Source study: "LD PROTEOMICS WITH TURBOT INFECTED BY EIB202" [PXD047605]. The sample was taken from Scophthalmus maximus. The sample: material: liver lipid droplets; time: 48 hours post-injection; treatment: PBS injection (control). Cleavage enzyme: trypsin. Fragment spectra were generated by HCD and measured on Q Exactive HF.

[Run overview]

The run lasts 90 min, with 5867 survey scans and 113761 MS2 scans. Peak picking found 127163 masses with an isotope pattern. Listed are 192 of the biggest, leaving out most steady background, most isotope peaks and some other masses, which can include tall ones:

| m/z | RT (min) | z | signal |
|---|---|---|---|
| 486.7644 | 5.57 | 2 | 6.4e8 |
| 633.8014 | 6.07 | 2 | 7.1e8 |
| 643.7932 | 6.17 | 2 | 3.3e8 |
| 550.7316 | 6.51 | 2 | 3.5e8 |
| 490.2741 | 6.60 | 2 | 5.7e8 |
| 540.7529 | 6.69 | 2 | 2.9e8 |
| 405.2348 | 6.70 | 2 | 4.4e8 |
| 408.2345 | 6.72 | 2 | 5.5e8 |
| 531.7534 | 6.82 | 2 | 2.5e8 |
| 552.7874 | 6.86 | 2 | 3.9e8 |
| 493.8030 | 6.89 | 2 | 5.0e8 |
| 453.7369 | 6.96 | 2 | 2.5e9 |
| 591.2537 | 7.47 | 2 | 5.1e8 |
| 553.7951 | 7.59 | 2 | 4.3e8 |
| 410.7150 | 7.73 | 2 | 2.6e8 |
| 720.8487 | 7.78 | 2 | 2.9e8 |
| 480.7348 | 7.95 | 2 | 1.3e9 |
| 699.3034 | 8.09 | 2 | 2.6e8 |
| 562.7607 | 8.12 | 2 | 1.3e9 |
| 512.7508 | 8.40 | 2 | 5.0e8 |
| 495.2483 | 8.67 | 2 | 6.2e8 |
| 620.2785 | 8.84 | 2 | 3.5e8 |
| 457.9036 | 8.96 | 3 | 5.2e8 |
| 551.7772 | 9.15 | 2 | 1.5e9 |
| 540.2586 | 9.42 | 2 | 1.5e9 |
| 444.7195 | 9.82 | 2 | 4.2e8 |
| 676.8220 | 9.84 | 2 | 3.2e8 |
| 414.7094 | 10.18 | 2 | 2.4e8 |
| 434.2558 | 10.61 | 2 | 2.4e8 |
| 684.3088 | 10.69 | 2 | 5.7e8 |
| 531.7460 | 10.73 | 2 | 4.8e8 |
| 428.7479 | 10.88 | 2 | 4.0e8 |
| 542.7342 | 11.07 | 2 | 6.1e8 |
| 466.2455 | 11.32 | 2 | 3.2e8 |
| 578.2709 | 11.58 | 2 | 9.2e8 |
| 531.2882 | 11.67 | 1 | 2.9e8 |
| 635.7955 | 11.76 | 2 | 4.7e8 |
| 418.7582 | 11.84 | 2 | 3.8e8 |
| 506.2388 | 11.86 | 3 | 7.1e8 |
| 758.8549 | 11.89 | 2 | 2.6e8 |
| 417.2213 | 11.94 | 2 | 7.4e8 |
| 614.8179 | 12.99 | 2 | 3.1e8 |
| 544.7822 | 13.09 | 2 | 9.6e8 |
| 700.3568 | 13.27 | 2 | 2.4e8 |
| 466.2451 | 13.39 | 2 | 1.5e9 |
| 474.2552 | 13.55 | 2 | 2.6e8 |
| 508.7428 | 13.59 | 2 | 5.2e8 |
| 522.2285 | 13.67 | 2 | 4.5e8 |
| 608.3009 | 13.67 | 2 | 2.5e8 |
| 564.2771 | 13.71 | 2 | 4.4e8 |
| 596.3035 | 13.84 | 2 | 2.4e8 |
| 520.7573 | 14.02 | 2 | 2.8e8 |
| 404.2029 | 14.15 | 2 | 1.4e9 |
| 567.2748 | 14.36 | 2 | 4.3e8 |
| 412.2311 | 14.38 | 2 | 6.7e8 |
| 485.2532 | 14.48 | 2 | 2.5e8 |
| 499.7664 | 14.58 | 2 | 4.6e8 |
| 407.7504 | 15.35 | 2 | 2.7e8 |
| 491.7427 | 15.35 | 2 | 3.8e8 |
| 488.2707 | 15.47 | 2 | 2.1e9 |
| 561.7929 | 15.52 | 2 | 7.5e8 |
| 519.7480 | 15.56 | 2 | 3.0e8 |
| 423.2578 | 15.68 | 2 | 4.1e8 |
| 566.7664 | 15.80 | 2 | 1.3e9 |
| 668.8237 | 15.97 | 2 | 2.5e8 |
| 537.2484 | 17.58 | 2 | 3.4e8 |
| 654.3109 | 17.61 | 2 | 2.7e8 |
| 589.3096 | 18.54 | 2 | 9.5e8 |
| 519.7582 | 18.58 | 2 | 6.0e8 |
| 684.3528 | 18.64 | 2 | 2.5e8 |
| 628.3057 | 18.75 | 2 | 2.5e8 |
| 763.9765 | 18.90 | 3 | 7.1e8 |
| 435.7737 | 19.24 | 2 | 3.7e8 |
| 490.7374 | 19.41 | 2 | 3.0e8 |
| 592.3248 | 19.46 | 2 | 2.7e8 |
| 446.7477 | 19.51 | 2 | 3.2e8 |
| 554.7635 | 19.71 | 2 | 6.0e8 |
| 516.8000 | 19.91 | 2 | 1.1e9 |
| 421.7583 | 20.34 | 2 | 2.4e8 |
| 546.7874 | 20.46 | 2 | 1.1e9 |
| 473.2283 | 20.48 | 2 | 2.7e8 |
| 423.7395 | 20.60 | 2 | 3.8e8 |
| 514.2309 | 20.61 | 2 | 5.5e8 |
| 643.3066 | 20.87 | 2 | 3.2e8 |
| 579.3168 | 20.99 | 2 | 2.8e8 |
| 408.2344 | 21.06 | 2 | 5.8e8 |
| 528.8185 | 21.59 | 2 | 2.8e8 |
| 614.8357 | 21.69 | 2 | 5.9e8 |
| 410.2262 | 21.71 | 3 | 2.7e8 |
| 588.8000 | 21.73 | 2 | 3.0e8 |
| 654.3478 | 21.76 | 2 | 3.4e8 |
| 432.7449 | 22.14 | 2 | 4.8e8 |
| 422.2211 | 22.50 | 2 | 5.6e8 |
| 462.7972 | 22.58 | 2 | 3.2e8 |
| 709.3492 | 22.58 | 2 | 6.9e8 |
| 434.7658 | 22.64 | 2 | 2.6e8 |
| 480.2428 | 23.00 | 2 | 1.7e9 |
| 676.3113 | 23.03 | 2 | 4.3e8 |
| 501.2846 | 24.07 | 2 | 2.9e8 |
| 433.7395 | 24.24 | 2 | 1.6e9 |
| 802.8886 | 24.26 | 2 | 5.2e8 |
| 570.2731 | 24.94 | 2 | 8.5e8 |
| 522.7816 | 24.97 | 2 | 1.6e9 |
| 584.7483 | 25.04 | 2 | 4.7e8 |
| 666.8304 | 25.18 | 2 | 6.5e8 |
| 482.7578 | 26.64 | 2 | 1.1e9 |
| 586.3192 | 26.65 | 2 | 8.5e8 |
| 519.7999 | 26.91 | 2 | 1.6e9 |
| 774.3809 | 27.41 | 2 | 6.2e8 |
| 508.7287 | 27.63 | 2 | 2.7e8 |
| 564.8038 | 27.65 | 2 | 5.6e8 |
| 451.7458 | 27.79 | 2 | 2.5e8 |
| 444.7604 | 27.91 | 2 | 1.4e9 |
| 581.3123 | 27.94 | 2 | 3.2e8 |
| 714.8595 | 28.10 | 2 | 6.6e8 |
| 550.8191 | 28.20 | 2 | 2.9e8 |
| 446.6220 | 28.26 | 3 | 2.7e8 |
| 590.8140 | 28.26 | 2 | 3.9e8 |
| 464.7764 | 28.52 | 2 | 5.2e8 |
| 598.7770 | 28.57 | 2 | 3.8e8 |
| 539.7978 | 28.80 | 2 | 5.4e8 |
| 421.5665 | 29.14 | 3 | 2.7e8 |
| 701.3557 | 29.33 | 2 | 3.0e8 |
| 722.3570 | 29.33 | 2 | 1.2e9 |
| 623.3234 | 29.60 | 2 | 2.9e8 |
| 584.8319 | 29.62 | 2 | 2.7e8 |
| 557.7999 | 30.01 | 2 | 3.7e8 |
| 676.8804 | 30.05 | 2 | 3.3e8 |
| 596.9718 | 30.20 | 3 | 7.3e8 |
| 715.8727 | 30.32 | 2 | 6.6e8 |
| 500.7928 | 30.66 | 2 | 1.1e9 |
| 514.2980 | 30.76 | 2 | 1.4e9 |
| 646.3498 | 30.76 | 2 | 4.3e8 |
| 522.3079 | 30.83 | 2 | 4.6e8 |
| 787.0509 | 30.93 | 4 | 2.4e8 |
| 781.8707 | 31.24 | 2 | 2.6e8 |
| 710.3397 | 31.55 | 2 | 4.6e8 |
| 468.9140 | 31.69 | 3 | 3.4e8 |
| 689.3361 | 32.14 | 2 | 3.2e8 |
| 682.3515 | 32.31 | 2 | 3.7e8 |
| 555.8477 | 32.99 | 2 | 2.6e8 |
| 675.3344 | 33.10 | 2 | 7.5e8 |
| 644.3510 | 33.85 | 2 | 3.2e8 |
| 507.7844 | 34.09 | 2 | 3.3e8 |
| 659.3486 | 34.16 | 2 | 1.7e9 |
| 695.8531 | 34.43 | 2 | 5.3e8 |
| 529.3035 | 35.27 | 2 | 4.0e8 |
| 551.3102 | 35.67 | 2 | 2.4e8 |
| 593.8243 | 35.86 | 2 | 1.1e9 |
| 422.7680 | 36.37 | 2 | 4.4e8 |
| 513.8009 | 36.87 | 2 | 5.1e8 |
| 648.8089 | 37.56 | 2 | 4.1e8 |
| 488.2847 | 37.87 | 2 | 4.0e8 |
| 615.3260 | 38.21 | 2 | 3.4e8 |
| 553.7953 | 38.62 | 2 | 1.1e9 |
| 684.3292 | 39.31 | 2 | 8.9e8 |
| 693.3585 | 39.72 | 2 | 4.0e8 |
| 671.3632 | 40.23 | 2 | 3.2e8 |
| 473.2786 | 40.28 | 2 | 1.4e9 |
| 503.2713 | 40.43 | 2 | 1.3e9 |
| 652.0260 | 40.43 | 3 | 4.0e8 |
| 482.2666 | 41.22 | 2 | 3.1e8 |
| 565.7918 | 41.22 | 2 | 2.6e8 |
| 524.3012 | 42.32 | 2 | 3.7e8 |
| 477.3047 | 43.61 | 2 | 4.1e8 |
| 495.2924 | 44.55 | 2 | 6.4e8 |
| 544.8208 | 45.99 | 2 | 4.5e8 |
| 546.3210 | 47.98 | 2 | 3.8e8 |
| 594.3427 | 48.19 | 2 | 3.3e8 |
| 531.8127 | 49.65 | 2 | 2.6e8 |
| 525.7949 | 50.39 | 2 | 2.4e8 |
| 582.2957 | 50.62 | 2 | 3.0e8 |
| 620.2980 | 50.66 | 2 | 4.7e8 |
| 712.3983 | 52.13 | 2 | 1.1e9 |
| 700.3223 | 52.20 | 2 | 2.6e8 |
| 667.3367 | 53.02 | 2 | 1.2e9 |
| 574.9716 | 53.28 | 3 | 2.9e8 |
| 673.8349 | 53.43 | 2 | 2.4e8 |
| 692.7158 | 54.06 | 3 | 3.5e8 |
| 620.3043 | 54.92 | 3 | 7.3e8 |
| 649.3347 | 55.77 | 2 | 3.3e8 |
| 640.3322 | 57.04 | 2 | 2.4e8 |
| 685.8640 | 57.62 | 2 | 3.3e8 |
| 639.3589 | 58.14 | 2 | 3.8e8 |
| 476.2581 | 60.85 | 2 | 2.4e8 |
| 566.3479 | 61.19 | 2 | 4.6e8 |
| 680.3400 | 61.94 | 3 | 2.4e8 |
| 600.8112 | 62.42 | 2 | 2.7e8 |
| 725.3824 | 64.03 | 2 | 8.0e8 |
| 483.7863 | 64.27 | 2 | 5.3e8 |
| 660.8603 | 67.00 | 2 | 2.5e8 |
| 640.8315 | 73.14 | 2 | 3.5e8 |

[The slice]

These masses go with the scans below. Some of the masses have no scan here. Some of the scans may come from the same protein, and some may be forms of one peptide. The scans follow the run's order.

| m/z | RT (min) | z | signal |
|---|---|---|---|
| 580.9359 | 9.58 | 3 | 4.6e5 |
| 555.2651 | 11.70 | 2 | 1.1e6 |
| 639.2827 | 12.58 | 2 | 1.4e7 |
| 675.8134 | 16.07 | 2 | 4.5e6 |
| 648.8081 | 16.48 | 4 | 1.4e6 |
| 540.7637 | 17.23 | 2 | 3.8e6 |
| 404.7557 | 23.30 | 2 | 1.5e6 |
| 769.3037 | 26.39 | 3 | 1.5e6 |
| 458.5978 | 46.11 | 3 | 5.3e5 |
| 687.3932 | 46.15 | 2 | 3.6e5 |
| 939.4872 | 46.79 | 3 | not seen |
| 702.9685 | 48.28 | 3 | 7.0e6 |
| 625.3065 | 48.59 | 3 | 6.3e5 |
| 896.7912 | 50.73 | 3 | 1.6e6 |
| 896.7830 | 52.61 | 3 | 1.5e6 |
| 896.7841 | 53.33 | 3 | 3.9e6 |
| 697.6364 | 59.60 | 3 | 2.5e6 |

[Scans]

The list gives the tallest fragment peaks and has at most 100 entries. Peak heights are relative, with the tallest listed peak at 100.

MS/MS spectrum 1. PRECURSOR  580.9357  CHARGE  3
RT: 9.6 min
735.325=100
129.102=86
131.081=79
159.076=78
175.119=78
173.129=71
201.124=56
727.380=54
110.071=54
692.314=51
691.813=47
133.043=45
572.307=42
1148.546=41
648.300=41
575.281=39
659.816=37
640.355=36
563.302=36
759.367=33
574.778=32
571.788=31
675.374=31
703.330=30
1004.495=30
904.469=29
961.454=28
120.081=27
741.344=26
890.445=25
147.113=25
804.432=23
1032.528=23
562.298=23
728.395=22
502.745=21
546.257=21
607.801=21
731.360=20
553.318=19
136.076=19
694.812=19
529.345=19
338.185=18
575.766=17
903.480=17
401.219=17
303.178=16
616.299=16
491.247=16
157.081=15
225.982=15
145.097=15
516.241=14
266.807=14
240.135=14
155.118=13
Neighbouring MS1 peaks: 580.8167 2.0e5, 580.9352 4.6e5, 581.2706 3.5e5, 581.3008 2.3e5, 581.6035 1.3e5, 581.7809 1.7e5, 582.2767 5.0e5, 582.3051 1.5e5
Proposed sequence: SALSSM[Oxidation]GSNYSSHLQR 99%
Explained peaks: y13²⁺ (735.33), a2 (131.08), b2 (159.08), y1 (175.12), int(LS-CO) (173.13), int(LS) (201.12), y6 (727.38), imm(H) (110.07), y12²⁺ iso1 (692.31), y12²⁺ (691.81), y10 (1148.55), y11²⁺ (648.30), y10²⁺ iso1 (575.28), y12-CH4SO²⁺ (659.82), y5 (640.36), y10²⁺ (574.78), y13-CH4SO²⁺ (703.33), y8 (1004.50), y7 (890.45), y8²⁺ (502.75), y9²⁺ (546.26), y4 (553.32), imm(Y) (136.08), int(SHL) (338.19), y2 (303.18), y11-CH4SO²⁺ (616.30)

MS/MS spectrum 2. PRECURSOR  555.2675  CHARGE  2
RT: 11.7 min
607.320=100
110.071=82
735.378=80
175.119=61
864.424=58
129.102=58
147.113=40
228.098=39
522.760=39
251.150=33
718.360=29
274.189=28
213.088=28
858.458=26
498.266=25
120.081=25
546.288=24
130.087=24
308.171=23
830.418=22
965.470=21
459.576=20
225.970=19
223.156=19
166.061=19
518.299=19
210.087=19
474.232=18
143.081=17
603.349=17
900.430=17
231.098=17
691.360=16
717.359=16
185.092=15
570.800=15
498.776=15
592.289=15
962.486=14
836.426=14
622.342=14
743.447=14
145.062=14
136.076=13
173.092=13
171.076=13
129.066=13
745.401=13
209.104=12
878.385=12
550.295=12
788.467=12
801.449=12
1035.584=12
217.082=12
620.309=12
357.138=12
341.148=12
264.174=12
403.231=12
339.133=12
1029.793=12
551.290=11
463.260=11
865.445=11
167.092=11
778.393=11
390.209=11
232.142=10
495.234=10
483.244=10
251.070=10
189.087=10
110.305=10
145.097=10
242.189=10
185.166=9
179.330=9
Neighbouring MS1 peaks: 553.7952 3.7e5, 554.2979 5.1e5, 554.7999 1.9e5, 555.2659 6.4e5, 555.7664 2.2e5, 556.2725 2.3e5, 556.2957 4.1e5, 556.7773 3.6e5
Proposed sequence: GSTEQGFEVR 99%
Explained peaks: y5 (607.32), y6 (735.38), y1 (175.12), y7 (864.42), b3-H2O (228.10), y6-NH3 (718.36), y2 (274.19), imm(F) (120.08), y8 (965.47), y8-H2O²⁺ (474.23), y6-H2O (717.36), b2 (145.06), y4 (550.30), b4-H2O (357.14), y3 (403.23), y8²⁺ (483.24)

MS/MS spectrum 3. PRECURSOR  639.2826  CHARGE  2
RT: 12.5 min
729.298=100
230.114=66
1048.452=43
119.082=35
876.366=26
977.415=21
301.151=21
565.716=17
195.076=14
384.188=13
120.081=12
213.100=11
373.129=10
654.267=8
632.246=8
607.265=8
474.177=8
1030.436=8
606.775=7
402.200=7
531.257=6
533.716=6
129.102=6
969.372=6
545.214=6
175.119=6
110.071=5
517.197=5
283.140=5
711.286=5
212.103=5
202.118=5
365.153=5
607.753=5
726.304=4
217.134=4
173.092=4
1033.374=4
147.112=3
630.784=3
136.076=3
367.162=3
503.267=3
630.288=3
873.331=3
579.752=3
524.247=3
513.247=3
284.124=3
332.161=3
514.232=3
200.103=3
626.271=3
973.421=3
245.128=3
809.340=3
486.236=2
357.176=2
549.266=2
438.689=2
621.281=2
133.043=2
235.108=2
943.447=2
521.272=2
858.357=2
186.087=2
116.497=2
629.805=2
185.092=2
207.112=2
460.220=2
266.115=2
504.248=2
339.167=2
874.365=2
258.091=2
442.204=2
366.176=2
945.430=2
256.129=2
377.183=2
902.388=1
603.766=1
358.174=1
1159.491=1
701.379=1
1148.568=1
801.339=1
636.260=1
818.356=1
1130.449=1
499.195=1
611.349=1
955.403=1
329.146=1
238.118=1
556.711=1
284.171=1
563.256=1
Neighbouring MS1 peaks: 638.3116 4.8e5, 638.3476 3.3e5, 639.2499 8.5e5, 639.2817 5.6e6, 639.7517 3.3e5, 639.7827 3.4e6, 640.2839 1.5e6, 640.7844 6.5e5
Proposed sequence: TQATFPSATC[Carbamidomethyl]HG 99%
Explained peaks: y7 (729.30), b2 (230.11), y10 (1048.45), y8 (876.37), y9 (977.42), b3 (301.15), b4-H2O (384.19), imm(F) (120.08), y2 (213.10), y3 (373.13), int(PSATC[Carbamidomethyl]H) (654.27), y6 (632.25), y4 (474.18), y10-H2O (1030.44), b4 (402.20), b5-H2O (531.26), y5 (545.21), imm(H) (110.07), b3-H2O (283.14), y7-H2O (711.29), b2-H2O (212.10), a2 (202.12), y7²⁺ (365.15), int(FP-CO) (217.13), int(AT) (173.09), y11-H2O²⁺ (579.75), b3-NH3 (284.12), int(FPS) (332.16), int(QA) (200.10), int(FP) (245.13), int(PSAT) (357.18), b5 (549.27), y8²⁺ (438.69), imm(C(cam)) (133.04), a5 (521.27), y8-H2O (858.36), int(PS) (185.09), int(PSA) (256.13), y11-NH3 (1159.49), int(PSA-H2O) (238.12)

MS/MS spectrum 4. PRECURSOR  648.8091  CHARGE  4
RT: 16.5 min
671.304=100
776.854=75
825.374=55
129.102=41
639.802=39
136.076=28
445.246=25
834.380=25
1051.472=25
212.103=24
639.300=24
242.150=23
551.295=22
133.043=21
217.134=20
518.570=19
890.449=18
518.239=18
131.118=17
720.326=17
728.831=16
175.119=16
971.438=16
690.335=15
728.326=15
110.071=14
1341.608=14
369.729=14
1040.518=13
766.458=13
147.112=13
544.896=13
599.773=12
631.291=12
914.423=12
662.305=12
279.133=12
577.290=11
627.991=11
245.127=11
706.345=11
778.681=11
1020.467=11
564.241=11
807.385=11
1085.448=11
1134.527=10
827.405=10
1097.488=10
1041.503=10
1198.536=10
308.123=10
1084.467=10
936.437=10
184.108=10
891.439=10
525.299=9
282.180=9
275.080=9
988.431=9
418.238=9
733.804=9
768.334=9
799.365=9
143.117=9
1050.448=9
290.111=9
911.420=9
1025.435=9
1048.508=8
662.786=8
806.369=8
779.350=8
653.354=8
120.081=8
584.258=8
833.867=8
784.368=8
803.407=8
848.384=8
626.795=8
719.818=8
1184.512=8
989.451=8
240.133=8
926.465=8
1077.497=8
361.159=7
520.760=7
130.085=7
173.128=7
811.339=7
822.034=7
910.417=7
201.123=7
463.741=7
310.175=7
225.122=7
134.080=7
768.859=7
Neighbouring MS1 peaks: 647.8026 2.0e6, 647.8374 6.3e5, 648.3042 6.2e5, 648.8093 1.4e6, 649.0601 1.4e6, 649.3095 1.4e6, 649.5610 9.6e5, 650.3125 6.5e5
Proposed sequence: LQKPEGLC[Carbamidomethyl]NPNPC[Carbamidomethyl]LHNGVC[Carbamidomethyl]EQK 99%
Explained peaks: y11²⁺ (671.30), y13²⁺ (776.85), y14-NH3²⁺ (825.37), y1-H2O (129.10), y7 (834.38), b2 (242.15), imm(C(cam)) (133.04), y13³⁺ iso1 (518.57), y13³⁺ (518.24), y6 (720.33), y12²⁺ iso1 (728.83), y8 (971.44), y12²⁺ (728.33), imm(H) (110.07), y11 (1341.61), b9 (1040.52), b7 (766.46), y1 (147.11), y11-H2O²⁺ (662.31), y4 (564.24), y13-NH3²⁺ (768.33), y11-NH3²⁺ (662.79), b6 (653.35), y14²⁺ (833.87), y20³⁺ (784.37), y12-NH3²⁺ (719.82), b8 (926.47), b9²⁺ (520.76), y1-NH3 (130.09), b8²⁺ (463.74), b2-NH3 (225.12)

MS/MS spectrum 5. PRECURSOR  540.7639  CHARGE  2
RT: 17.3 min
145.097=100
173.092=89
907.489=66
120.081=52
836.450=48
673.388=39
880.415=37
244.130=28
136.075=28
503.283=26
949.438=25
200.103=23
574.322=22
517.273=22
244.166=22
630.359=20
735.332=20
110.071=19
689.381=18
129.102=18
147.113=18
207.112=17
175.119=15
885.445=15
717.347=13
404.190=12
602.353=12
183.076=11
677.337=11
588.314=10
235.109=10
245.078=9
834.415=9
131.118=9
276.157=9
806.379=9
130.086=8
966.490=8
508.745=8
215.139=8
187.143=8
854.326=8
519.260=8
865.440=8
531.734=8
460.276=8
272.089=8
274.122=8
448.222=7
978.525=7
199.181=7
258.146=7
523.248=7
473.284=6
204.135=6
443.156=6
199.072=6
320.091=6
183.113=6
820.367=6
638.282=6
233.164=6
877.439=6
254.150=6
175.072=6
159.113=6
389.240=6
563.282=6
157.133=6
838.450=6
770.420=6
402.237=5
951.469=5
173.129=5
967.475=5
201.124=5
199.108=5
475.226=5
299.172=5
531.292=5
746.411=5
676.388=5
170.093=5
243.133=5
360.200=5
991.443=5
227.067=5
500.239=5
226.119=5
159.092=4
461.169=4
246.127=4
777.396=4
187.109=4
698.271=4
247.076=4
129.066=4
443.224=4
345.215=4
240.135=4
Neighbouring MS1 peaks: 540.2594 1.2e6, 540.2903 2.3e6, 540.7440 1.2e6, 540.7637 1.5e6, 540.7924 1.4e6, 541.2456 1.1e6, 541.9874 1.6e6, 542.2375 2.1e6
Proposed sequence: EDFSVSATPK 99%
Explained peaks: imm(F) (120.08), y8 (836.45), y5 (503.28), y2 (244.17), y7 (689.38), y1-H2O (129.10), y1 (147.11), y6 (602.35), b2 (245.08), y1-NH3 (130.09), y9 (951.47), b2-H2O (227.07), b4-H2O (461.17), y3 (345.22)
Probably co-isolated: TAAYVNAIEK/2 at m/z 540.29, with b2 (173.09), b3 (244.13), y2 (276.16), y3 (389.24), y4 (460.28), y5 (574.32), y6 (673.39), y8 (907.49), y9 (978.53)

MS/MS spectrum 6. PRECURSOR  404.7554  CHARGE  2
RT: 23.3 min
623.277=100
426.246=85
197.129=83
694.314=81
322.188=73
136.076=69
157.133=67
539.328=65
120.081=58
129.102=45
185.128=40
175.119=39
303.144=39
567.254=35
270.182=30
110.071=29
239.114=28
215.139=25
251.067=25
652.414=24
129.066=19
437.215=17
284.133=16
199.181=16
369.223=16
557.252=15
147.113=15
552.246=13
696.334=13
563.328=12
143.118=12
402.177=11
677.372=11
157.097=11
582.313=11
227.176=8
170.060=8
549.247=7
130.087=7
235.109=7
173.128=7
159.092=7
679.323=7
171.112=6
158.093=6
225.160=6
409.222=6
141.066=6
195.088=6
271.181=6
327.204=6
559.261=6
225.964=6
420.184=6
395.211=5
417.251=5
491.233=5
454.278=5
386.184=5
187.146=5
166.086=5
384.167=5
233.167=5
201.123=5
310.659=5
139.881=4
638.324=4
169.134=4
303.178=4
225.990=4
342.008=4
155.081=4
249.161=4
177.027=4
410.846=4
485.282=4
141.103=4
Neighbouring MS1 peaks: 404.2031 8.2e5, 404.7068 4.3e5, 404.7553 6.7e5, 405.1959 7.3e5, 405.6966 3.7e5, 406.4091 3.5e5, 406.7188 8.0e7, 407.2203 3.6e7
Proposed sequence: GVILGPPR 70%
Explained peaks: y4 (426.25), y5 (539.33), a2 (129.10), y1 (175.12), b3 (270.18), y6 (652.41), y3 (369.22), b2 (157.10), y1-NH3 (158.09), y4-NH3 (409.22)

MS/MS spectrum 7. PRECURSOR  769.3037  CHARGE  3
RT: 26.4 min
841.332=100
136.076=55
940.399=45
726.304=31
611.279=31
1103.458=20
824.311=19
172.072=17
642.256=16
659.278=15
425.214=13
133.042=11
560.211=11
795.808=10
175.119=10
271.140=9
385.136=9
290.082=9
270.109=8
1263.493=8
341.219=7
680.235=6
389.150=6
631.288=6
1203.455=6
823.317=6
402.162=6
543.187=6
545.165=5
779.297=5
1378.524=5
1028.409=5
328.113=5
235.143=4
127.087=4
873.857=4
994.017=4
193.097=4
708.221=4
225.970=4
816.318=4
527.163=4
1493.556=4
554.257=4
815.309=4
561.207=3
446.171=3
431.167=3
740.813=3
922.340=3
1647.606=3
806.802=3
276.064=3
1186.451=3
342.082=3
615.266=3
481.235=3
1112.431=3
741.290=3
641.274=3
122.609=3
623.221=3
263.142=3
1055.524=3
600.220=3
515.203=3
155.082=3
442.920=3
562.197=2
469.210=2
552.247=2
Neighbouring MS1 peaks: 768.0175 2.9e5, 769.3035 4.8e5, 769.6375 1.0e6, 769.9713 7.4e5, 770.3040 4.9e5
Proposed sequence: GNVC[Carbamidomethyl]EVGPDDC[Carbamidomethyl]YVDDGESYR 99%
Explained peaks: y7 (841.33), imm(Y) (136.08), y8 (940.40), y6 (726.30), y5 (611.28), y9 (1103.46), y14²⁺ (824.31), b2 (172.07), b6-NH3 (642.26), b6 (659.28), y3 (425.21), imm(C(cam)) (133.04), b5 (560.21), y13²⁺ (795.81), y1 (175.12), b3 (271.14), int(GPDD) (385.14), int(C[Carbamidomethyl]E) (290.08), int(GPD) (270.11), y10 (1263.49), int(VC[Carbamidomethyl]E) (389.15), a6 (631.29), b11 (1203.46), y7-H2O (823.32), b5-NH3 (543.19), y11 (1378.52), int(PDD) (328.11), int(GP-CO) (127.09), y15²⁺ (873.86), y12 (1493.56), y4 (554.26), y14-H2O²⁺ (815.31), int(C[Carbamidomethyl]EVG) (446.17), b4 (431.17), y14 (1647.61), int(DC[Carbamidomethyl]) (276.06), b6-H2O (641.27), int(GP) (155.08)

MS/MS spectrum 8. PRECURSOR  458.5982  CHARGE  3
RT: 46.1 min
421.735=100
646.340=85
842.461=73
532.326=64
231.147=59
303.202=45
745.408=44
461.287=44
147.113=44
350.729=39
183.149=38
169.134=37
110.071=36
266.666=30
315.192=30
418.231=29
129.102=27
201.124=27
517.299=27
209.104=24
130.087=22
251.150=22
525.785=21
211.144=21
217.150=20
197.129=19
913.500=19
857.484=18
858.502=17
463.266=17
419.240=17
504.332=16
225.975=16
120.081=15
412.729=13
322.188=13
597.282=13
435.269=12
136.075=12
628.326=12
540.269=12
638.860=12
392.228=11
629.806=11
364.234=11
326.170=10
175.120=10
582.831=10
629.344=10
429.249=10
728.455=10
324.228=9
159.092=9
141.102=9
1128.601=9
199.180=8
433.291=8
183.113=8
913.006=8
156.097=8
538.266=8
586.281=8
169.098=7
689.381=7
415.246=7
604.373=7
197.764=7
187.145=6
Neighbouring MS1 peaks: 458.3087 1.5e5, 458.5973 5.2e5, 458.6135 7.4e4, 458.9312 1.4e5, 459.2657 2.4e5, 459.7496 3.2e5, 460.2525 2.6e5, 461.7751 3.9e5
Proposed sequence: PLLHAPVEVDGVK 99%
Explained peaks: y8²⁺ (421.74), y6 (646.34), y8 (842.46), b5 (532.33), b4²⁺ (231.15), y3 (303.20), y7 (745.41), b4 (461.29), y1 (147.11), a2 (183.15), int(PV-CO) (169.13), imm(H) (110.07), b5²⁺ (266.67), b6²⁺ (315.19), y4 (418.23), y1-H2O (129.10), y5 (517.30), int(HA) (209.10), y1-NH3 (130.09), int(LH) (251.15), y10²⁺ (525.79), b2 (211.14), int(PV) (197.13), y9 (913.50), b8 (857.48), int(LHAP) (419.24), a5 (504.33), y8-H2O²⁺ (412.73), int(LHA) (322.19), int(LLHA) (435.27), y6-H2O (628.33), int(PVEVD) (540.27), y12²⁺ (638.86), int(LLH) (364.23), int(PVE) (326.17), b8²⁺ (429.25), b7 (728.46), b3 (324.23), int(AP-CO) (141.10), b11 (1128.60), a4 (433.29), int(AP) (169.10)

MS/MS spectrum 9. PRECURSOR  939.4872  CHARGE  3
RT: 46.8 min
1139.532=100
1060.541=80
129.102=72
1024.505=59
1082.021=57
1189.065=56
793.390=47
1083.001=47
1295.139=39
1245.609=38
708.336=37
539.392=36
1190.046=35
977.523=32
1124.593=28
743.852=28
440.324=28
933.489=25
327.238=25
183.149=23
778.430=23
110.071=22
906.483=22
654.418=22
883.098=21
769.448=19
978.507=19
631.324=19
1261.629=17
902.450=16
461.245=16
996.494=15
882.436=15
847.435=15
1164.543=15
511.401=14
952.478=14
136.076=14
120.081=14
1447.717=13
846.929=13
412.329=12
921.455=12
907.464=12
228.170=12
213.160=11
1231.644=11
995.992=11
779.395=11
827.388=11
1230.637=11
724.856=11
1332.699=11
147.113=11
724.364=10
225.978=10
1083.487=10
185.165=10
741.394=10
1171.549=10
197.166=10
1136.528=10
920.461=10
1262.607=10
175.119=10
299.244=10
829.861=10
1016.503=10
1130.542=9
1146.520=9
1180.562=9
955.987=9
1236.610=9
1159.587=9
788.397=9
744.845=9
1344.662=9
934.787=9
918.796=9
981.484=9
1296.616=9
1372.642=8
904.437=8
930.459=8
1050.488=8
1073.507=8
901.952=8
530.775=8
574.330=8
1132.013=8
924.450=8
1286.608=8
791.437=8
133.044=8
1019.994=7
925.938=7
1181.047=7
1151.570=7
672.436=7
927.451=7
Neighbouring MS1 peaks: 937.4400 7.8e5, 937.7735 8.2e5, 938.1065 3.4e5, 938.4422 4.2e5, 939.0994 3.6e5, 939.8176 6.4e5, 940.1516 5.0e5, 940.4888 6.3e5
Proposed sequence: KVVLVDN[Deamidated]GSTGGLQGEHFAQGFIQTGR 99%
Explained peaks: y22²⁺ (1139.53), y20²⁺ (1024.51), y21²⁺ (1082.02), y23²⁺ (1189.07), y25²⁺ (1295.14), y24²⁺ (1245.61), b5 (539.39), y9 (977.52), y10 (1124.59), b4 (440.32), precursor-H2O³⁺ (933.49), b3 (327.24), y7 (778.43), imm(H) (110.07), y8 (906.48), b6 (654.42), b7 (769.45), y11²⁺ (631.32), y11 (1261.63), y17²⁺ iso1 (902.45), y4 (461.25), y19²⁺ iso1 (996.49), b17²⁺ iso1 (847.44), a5 (511.40), y18²⁺ (952.48), imm(F) (120.08), y13 (1447.72), b17²⁺ (846.93), a4 (412.33), b2 (228.17), int(VL) (213.16), y19²⁺ (995.99), y14-H2O²⁺ (779.40), y13²⁺ (724.36), int(VL-CO) (185.17), b18²⁺ (920.46), y1 (175.12), a3 (299.24), y22-H2O²⁺ (1130.54), y23-NH3²⁺ (1180.56), b19²⁺ (955.99), y24-H2O²⁺ (1236.61), y14²⁺ (788.40), y26²⁺ (1344.66), y21-NH3²⁺ (1073.51), y17²⁺ (901.95), y5 (574.33), y25-NH3²⁺ (1286.61)

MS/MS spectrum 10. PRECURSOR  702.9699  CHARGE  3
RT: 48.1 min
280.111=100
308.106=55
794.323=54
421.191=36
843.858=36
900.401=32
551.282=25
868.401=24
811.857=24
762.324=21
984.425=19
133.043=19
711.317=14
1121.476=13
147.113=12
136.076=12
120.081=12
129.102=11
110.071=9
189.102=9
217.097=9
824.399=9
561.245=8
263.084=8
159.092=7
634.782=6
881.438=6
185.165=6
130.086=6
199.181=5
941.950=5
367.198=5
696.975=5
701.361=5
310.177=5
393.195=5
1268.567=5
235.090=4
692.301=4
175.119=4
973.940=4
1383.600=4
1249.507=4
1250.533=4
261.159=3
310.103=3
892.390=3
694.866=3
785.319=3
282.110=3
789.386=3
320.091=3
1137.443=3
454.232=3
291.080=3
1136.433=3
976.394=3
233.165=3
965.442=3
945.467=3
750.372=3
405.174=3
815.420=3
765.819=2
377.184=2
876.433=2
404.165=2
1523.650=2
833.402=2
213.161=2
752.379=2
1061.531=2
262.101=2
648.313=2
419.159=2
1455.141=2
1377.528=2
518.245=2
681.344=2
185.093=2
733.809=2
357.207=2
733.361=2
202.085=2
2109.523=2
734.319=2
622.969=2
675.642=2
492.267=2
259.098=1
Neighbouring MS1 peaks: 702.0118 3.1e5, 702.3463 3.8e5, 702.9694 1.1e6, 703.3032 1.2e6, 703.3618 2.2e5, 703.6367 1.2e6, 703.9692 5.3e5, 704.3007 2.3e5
Proposed sequence: C[Carbamidomethyl]FLVGM[Oxidation]DFHC[Carbamidomethyl]LC[Carbamidomethyl]PSGYK 99%
Explained peaks: a2 (280.11), b2 (308.11), y13²⁺ (794.32), b3 (421.19), y14²⁺ (843.86), y15²⁺ (900.40), y5 (551.28), y15-CH4SO²⁺ (868.40), y14-CH4SO²⁺ (811.86), y13-CH4SO²⁺ (762.32), y8 (984.43), a1 (133.04), y6 (711.32), y9 (1121.48), y1 (147.11), imm(Y) (136.08), imm(F) (120.08), y1-H2O (129.10), imm(H) (110.07), y7 (824.40), y9²⁺ (561.25), y10²⁺ (634.78), int(LV-CO) (185.17), y1-NH3 (130.09), y3 (367.20), precursor-H2O³⁺ (696.98), y2 (310.18), a3 (393.20), y10 (1268.57), y11²⁺ (692.30), y16²⁺ (973.94), y11 (1383.60), y10-H2O (1250.53), int(FL) (261.16), y13-H2O²⁺ (785.32), int(GM[Oxidation]D) (320.09), y4 (454.23), int(FL-CO) (233.17), int(PSGY) (405.17), y12²⁺ (765.82), y13-CH4SO (1523.65), int(LV) (213.16), int(VGM[Oxidation]D) (419.16), int(PS) (185.09)

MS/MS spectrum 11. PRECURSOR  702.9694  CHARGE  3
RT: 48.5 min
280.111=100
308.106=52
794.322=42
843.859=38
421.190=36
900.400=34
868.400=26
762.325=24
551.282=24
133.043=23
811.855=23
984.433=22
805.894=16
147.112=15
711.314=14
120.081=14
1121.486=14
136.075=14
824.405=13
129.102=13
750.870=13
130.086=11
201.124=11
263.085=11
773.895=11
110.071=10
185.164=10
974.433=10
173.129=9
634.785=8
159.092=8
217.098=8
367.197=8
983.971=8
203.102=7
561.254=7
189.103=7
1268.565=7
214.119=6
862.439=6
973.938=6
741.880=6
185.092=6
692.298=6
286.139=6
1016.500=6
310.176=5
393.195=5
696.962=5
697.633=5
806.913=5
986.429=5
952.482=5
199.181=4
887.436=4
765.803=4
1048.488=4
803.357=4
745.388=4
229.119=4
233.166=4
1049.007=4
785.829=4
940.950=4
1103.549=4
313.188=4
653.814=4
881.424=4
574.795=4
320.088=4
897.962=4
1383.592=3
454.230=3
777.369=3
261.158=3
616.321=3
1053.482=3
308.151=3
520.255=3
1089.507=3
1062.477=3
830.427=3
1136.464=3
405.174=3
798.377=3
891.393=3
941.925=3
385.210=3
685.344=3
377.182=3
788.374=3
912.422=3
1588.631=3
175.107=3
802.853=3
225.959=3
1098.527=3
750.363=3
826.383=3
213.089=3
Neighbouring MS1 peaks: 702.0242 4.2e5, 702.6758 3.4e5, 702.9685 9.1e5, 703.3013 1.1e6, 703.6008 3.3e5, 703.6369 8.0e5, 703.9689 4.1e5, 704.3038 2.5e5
The same precursor as scan 10 and at about the same time. Recurring here: that scan's y10²⁺, y11, y11²⁺, y12²⁺, y13²⁺, y14²⁺, y15²⁺ and y16²⁺.
Proposed sequence: C[Carbamidomethyl]FLVGM[Oxidation]DFHC[Carbamidomethyl]LC[Carbamidomethyl]PSGYK 99%
Explained peaks: a2 (280.11), b2 (308.11), y13²⁺ (794.32), y14²⁺ (843.86), b3 (421.19), y15²⁺ (900.40), y15-CH4SO²⁺ (868.40), y13-CH4SO²⁺ (762.33), y5 (551.28), a1 (133.04), y14-CH4SO²⁺ (811.86), y8 (984.43), y1 (147.11), y6 (711.31), imm(F) (120.08), y9 (1121.49), imm(Y) (136.08), y7 (824.41), y1-H2O (129.10), y1-NH3 (130.09), imm(H) (110.07), y16²⁺ iso1 (974.43), y10²⁺ (634.79), y3 (367.20), y9²⁺ (561.25), y10 (1268.57), y16²⁺ (973.94), int(PS) (185.09), y11²⁺ (692.30), y2 (310.18), a3 (393.20), precursor-H2O³⁺ (696.96), b8 (986.43), y12²⁺ (765.80), int(FL-CO) (233.17), y11 (1383.59), y4 (454.23), int(FL) (261.16), b4 (520.26), int(PSGY) (405.17), y15-H2O²⁺ (891.39)

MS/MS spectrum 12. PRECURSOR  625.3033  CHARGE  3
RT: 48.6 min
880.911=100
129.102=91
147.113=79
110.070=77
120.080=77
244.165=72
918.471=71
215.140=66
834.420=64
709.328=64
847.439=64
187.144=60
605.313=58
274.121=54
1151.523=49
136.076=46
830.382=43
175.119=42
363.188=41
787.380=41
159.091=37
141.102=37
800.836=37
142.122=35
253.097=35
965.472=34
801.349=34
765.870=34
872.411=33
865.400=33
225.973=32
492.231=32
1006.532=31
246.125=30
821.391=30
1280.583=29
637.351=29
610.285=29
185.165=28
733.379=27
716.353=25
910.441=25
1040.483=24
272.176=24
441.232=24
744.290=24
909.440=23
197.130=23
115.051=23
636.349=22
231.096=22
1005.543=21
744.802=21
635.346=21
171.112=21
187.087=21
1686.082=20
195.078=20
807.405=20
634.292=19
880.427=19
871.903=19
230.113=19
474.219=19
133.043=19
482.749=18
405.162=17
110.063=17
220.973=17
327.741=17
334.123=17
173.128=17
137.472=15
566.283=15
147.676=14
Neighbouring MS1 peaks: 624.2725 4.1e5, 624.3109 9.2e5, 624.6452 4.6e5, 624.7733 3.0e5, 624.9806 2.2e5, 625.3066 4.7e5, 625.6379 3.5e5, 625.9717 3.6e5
Proposed sequence: ITELHEWMTQLESEK 99%
Explained peaks: y14²⁺ (880.91), y1-H2O (129.10), y1 (147.11), imm(H) (110.07), b2 (215.14), y7 (834.42), y11²⁺ (709.33), a2 (187.14), y5 (605.31), y9 (1151.52), y13²⁺ (830.38), y3 (363.19), imm(W) (159.09), y8 (965.47), y12²⁺ (765.87), y14-NH3²⁺ (872.41), y4 (492.23), y13-H2O²⁺ (821.39), y10 (1280.58), y6 (733.38), y6-NH3 (716.35), b7 iso1 (910.44), b8 (1040.48), b7 (909.44), b2-H2O (197.13), int(TE) (231.10), y14-H2O²⁺ (871.90), int(TQ) (230.11), y4-H2O (474.22)

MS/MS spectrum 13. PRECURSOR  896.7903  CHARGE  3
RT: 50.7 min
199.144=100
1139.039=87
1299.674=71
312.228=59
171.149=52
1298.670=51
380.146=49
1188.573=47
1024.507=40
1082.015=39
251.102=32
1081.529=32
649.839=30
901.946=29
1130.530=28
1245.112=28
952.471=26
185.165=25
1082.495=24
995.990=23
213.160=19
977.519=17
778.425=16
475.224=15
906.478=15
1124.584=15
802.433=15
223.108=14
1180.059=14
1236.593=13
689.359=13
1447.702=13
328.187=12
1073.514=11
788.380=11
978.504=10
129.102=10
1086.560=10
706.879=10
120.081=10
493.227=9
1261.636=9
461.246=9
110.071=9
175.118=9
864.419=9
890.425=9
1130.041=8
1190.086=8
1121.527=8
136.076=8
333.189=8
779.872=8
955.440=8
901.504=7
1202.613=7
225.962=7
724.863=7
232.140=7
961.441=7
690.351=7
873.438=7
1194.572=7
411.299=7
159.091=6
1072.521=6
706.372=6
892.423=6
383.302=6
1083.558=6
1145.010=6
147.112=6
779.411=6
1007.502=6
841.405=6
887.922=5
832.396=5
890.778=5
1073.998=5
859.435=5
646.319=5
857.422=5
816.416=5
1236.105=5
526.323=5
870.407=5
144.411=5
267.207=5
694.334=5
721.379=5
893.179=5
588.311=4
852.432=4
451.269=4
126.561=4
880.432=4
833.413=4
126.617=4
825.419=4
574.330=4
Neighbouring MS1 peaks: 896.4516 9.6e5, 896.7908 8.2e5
Proposed sequence: VVLVDNGSTGGLQGEHFAQGFIQTGR at M+1 99%
Explained peaks: b2 (199.14), y22²⁺ (1139.04), b3 (312.23), a2 (171.15), y23²⁺ (1188.57), y20²⁺ (1024.51), y21²⁺ (1081.53), y17²⁺ (901.95), y22-NH3²⁺ (1130.53), y24²⁺ (1245.11), y18²⁺ (952.47), int(VL-CO) (185.17), y19²⁺ (995.99), int(VL) (213.16), y9 (977.52), y7 (778.43), y8 (906.48), y10 (1124.58), y23-NH3²⁺ (1180.06), y24-NH3²⁺ (1236.59), y13 (1447.70), int(LVD) (328.19), y14²⁺ (788.38), imm(F) (120.08), y11 (1261.64), y4 (461.25), imm(H) (110.07), y1 (175.12), y16-H2O²⁺ (864.42), y22-H2O²⁺ (1130.04), y3 (333.19), y14-NH3²⁺ (779.87), y2 (232.14), y16²⁺ (873.44), b4 (411.30), y21-H2O²⁺ (1072.52), a4 (383.30), precursor-NH3³⁺ (890.78), y24-H2O²⁺ (1236.11), b5 (526.32), y5 (574.33)

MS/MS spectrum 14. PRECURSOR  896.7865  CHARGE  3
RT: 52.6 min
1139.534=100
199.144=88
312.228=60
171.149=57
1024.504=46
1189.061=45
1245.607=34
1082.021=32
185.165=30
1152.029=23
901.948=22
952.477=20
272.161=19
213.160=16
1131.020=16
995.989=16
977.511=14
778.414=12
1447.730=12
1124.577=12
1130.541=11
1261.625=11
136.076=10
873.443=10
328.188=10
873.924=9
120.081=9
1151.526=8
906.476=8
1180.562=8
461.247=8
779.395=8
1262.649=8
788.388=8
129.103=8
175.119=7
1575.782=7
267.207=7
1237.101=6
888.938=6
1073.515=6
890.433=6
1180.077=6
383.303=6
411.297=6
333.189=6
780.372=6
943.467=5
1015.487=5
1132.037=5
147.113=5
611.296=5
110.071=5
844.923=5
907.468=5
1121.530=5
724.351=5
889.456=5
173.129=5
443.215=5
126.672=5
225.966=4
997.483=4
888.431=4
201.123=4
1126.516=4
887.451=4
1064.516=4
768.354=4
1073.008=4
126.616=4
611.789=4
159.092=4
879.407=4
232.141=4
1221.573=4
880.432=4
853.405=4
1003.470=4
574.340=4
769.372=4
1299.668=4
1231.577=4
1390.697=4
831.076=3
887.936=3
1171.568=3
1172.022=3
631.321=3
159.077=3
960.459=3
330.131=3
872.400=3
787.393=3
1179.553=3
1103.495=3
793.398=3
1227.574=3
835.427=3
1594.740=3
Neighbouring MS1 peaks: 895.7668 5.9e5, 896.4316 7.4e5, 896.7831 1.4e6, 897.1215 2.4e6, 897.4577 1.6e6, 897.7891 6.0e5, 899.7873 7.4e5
Compared with scan 9, the neutral mass is about 128.10 Da lighter. Shared peaks include scan 9's y17²⁺, y18²⁺, y19²⁺, y20²⁺, y21²⁺, y22²⁺, y23²⁺ and y24²⁺. Shifted by that mass: that scan's b4 to 312.23 (b3 here), b5 to 411.30 (b4 here).
Proposed sequence: VVLVDN[Deamidated]GSTGGLQGEHFAQGFIQTGR 99%
Explained peaks: y22²⁺ (1139.53), b2 (199.14), b3 (312.23), a2 (171.15), y20²⁺ (1024.50), y23²⁺ (1189.06), y24²⁺ (1245.61), y21²⁺ (1082.02), int(VL-CO) (185.17), y17²⁺ (901.95), y18²⁺ (952.48), int(VL) (213.16), y22-NH3²⁺ (1131.02), y19²⁺ (995.99), y9 (977.51), y7 (778.41), y13 (1447.73), y10 (1124.58), y22-H2O²⁺ (1130.54), y11 (1261.63), y16²⁺ (873.44), int(LVD) (328.19), imm(F) (120.08), y8 (906.48), y23-NH3²⁺ (1180.56), y4 (461.25), y14-H2O²⁺ (779.40), y14²⁺ (788.39), y1 (175.12), y14 (1575.78), y24-NH3²⁺ (1237.10), y21-NH3²⁺ (1073.52), y23-H2O²⁺ (1180.08), a4 (383.30), b4 (411.30), y3 (333.19), b10 (943.47), y20-H2O²⁺ (1015.49), imm(H) (110.07), y15²⁺ (844.92), y13²⁺ (724.35), y8-NH3 (889.46), int(LVDN[Deamidated]) (443.22), y21-H2O²⁺ (1073.01), y2 (232.14), y5 (574.34), y12 (1390.70), y11²⁺ (631.32), int(TG) (159.08), int(VDN[Deamidated]) (330.13)

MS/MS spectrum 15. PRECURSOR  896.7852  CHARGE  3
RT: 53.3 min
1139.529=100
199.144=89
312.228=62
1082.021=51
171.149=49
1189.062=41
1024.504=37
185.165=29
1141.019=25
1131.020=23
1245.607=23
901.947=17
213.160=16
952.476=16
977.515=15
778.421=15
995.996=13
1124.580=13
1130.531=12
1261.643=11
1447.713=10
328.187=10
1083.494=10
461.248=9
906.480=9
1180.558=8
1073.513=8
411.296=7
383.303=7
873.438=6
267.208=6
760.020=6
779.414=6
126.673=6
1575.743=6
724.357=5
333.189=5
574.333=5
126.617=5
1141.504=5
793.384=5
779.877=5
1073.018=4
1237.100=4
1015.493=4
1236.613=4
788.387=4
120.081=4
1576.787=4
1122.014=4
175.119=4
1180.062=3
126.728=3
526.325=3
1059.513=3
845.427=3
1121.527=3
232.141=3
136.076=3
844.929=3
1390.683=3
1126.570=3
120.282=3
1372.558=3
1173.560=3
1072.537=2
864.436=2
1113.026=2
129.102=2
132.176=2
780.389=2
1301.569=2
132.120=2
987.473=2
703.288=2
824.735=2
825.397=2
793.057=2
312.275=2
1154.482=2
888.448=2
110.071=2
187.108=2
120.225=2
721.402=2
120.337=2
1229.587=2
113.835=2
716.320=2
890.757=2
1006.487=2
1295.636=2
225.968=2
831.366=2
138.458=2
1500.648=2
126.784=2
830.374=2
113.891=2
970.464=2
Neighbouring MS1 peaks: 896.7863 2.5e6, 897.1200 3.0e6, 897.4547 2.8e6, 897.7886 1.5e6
The same precursor as scan 14. The peaks in common include that scan's y17²⁺, y18²⁺, y19²⁺, y20²⁺, y21²⁺, y22²⁺, y23²⁺ and y24²⁺.
Proposed sequence: VVLVDN[Deamidated]GSTGGLQGEHFAQGFIQTGR 99%
Explained peaks: y22²⁺ (1139.53), b2 (199.14), b3 (312.23), y21²⁺ (1082.02), a2 (171.15), y23²⁺ (1189.06), y20²⁺ (1024.50), int(VL-CO) (185.17), y22-NH3²⁺ (1131.02), y24²⁺ (1245.61), y17²⁺ (901.95), int(VL) (213.16), y18²⁺ (952.48), y9 (977.52), y7 (778.42), y19²⁺ (996.00), y10 (1124.58), y22-H2O²⁺ (1130.53), y11 (1261.64), y13 (1447.71), int(LVD) (328.19), y4 (461.25), y8 (906.48), y23-NH3²⁺ (1180.56), y21-NH3²⁺ (1073.51), b4 (411.30), a4 (383.30), y16²⁺ (873.44), y13²⁺ (724.36), y3 (333.19), y5 (574.33), y14-NH3²⁺ (779.88), y21-H2O²⁺ (1073.02), y24-NH3²⁺ (1237.10), y20-H2O²⁺ (1015.49), y24-H2O²⁺ (1236.61), y14²⁺ (788.39), imm(F) (120.08), y1 (175.12), y23-H2O²⁺ (1180.06), b5 (526.33), y15²⁺ iso1 (845.43), y2 (232.14), y15²⁺ (844.93), y12 (1390.68), y16-H2O²⁺ (864.44), y19-NH3²⁺ (987.47), imm(H) (110.07), y6 (721.40)

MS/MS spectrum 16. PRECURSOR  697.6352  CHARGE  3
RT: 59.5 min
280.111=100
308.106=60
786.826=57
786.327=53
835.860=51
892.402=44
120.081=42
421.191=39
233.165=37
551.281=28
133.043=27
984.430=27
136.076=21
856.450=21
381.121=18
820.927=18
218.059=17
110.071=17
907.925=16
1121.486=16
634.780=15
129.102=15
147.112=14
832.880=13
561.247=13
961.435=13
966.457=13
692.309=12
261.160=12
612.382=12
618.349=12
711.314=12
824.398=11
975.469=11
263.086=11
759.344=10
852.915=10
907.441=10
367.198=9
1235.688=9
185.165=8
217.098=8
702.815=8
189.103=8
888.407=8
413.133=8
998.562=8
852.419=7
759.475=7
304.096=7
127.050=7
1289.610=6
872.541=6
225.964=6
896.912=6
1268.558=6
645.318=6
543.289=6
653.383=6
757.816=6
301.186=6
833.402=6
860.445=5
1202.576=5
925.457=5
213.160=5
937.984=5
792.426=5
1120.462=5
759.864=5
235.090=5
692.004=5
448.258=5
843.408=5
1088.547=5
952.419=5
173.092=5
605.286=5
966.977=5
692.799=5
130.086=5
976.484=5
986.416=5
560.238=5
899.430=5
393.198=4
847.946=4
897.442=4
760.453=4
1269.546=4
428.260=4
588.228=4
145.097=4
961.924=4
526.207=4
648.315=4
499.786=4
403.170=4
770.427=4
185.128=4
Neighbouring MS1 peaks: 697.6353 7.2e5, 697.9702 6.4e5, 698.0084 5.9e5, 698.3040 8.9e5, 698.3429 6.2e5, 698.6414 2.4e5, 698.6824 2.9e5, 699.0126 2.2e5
Compared with scan 11, this peptide measures about 16.00 Da lighter. Shared peaks include that scan's y5, y6, y7, y8, y9, y9²⁺, y10 and y10²⁺. Shifted by that mass, divided by the ion's charge: scan 11's y12²⁺ to 757.82, y13²⁺ to 786.33, y14²⁺ to 835.86, y15²⁺ to 892.40.
Proposed sequence: C[Carbamidomethyl]FLVGMDFHC[Carbamidomethyl]LC[Carbamidomethyl]PSGYK 99%
Explained peaks: a2 (280.11), b2 (308.11), y13²⁺ iso1 (786.83), y13²⁺ (786.33), y14²⁺ (835.86), y15²⁺ (892.40), imm(F) (120.08), b3 (421.19), int(FL-CO) (233.17), y5 (551.28), a1 (133.04), y8 (984.43), imm(Y) (136.08), imm(H) (110.07), y9 (1121.49), y10²⁺ (634.78), y1-H2O (129.10), y1 (147.11), y9²⁺ (561.25), int(FL) (261.16), y6 (711.31), y7 (824.40), y3 (367.20), int(LV-CO) (185.17), int(GMD) (304.10), y10 (1268.56), y12²⁺ (757.82), int(LV) (213.16), y1-NH3 (130.09), a3 (393.20)

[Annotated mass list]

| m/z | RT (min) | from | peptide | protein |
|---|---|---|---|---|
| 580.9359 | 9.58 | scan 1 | SALSSM[Oxidation]GSNYSSHLQR | Troponin T type 3a (skeletal, fast) (A0A6A4T2X6) |
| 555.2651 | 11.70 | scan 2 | GSTEQGFEVR | Putative desmoglein-2-like (A0A2U9BJ56) |
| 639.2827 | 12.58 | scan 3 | TQATFPSATC[Carbamidomethyl]HG | a variant or close relative of trypsin (A0A2U9CDZ1) |
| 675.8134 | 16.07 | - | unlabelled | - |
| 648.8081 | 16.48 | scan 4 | LQKPEGLC[Carbamidomethyl]NPNPC[Carbamidomethyl]LHNGVC[Carbamidomethyl]EQK | a variant or close relative of trypsin (A0A2U9CDZ1) |
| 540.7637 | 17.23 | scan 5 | EDFSVSATPK | Putative desmoglein-2-like (A0A2U9BJ56) |
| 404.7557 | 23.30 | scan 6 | GVILGPPR (uncertain) | ube2v1, if the peptide is right |
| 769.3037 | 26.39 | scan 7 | GNVC[Carbamidomethyl]EVGPDDC[Carbamidomethyl]YVDDGESYR | a variant or close relative of trypsin (A0A2U9CDZ1) |
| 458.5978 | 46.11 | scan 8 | PLLHAPVEVDGVK | Putative desmoglein-2-like (A0A2U9BJ56) |
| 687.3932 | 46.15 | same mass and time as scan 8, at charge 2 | PLLHAPVEVDGVK | Putative desmoglein-2-like (A0A2U9BJ56) |
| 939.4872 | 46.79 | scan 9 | KVVLVDN[Deamidated]GSTGGLQGEHFAQGFIQTGR | Putative desmoglein-2-like (A0A2U9BJ56) |
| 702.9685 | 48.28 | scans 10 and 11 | C[Carbamidomethyl]FLVGM[Oxidation]DFHC[Carbamidomethyl]LC[Carbamidomethyl]PSGYK | a variant or close relative of trypsin (A0A2U9CDZ1) |
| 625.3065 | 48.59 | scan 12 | ITELHEWMTQLESEK | Troponin T type 3a (skeletal, fast) (A0A6A4T2X6) |
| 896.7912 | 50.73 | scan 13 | VVLVDNGSTGGLQGEHFAQGFIQTGR at M+1 | Putative desmoglein-2-like (A0A2U9BJ56) |
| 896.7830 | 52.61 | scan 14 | VVLVDN[Deamidated]GSTGGLQGEHFAQGFIQTGR | Putative desmoglein-2-like (A0A2U9BJ56) |
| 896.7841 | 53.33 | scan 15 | VVLVDN[Deamidated]GSTGGLQGEHFAQGFIQTGR | Putative desmoglein-2-like (A0A2U9BJ56) |
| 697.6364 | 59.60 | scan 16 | C[Carbamidomethyl]FLVGMDFHC[Carbamidomethyl]LC[Carbamidomethyl]PSGYK | a variant or close relative of trypsin (A0A2U9CDZ1) |

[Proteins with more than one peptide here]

- Scans 1 and 12: 2 peptides of Troponin T type 3a (skeletal, fast) (F2P81_006355, A0A6A4T2X6). These scans cover residues 187-202 and 243-257 of its 366 residues.
- Scans 2, 5, 8, 9, 13, 14 and 15: 5 peptides of Putative desmoglein-2-like (SMAX5B_006092, A0A2U9BJ56). These scans cover residues 656-668, 1008-1044 and 1067-1076 of its 1103 residues.
- Scans 3, 4, 7, 10, 11 and 16: 4 peptides of trypsin (SMAX5B_016849, A0A2U9CDZ1) or of its close relatives.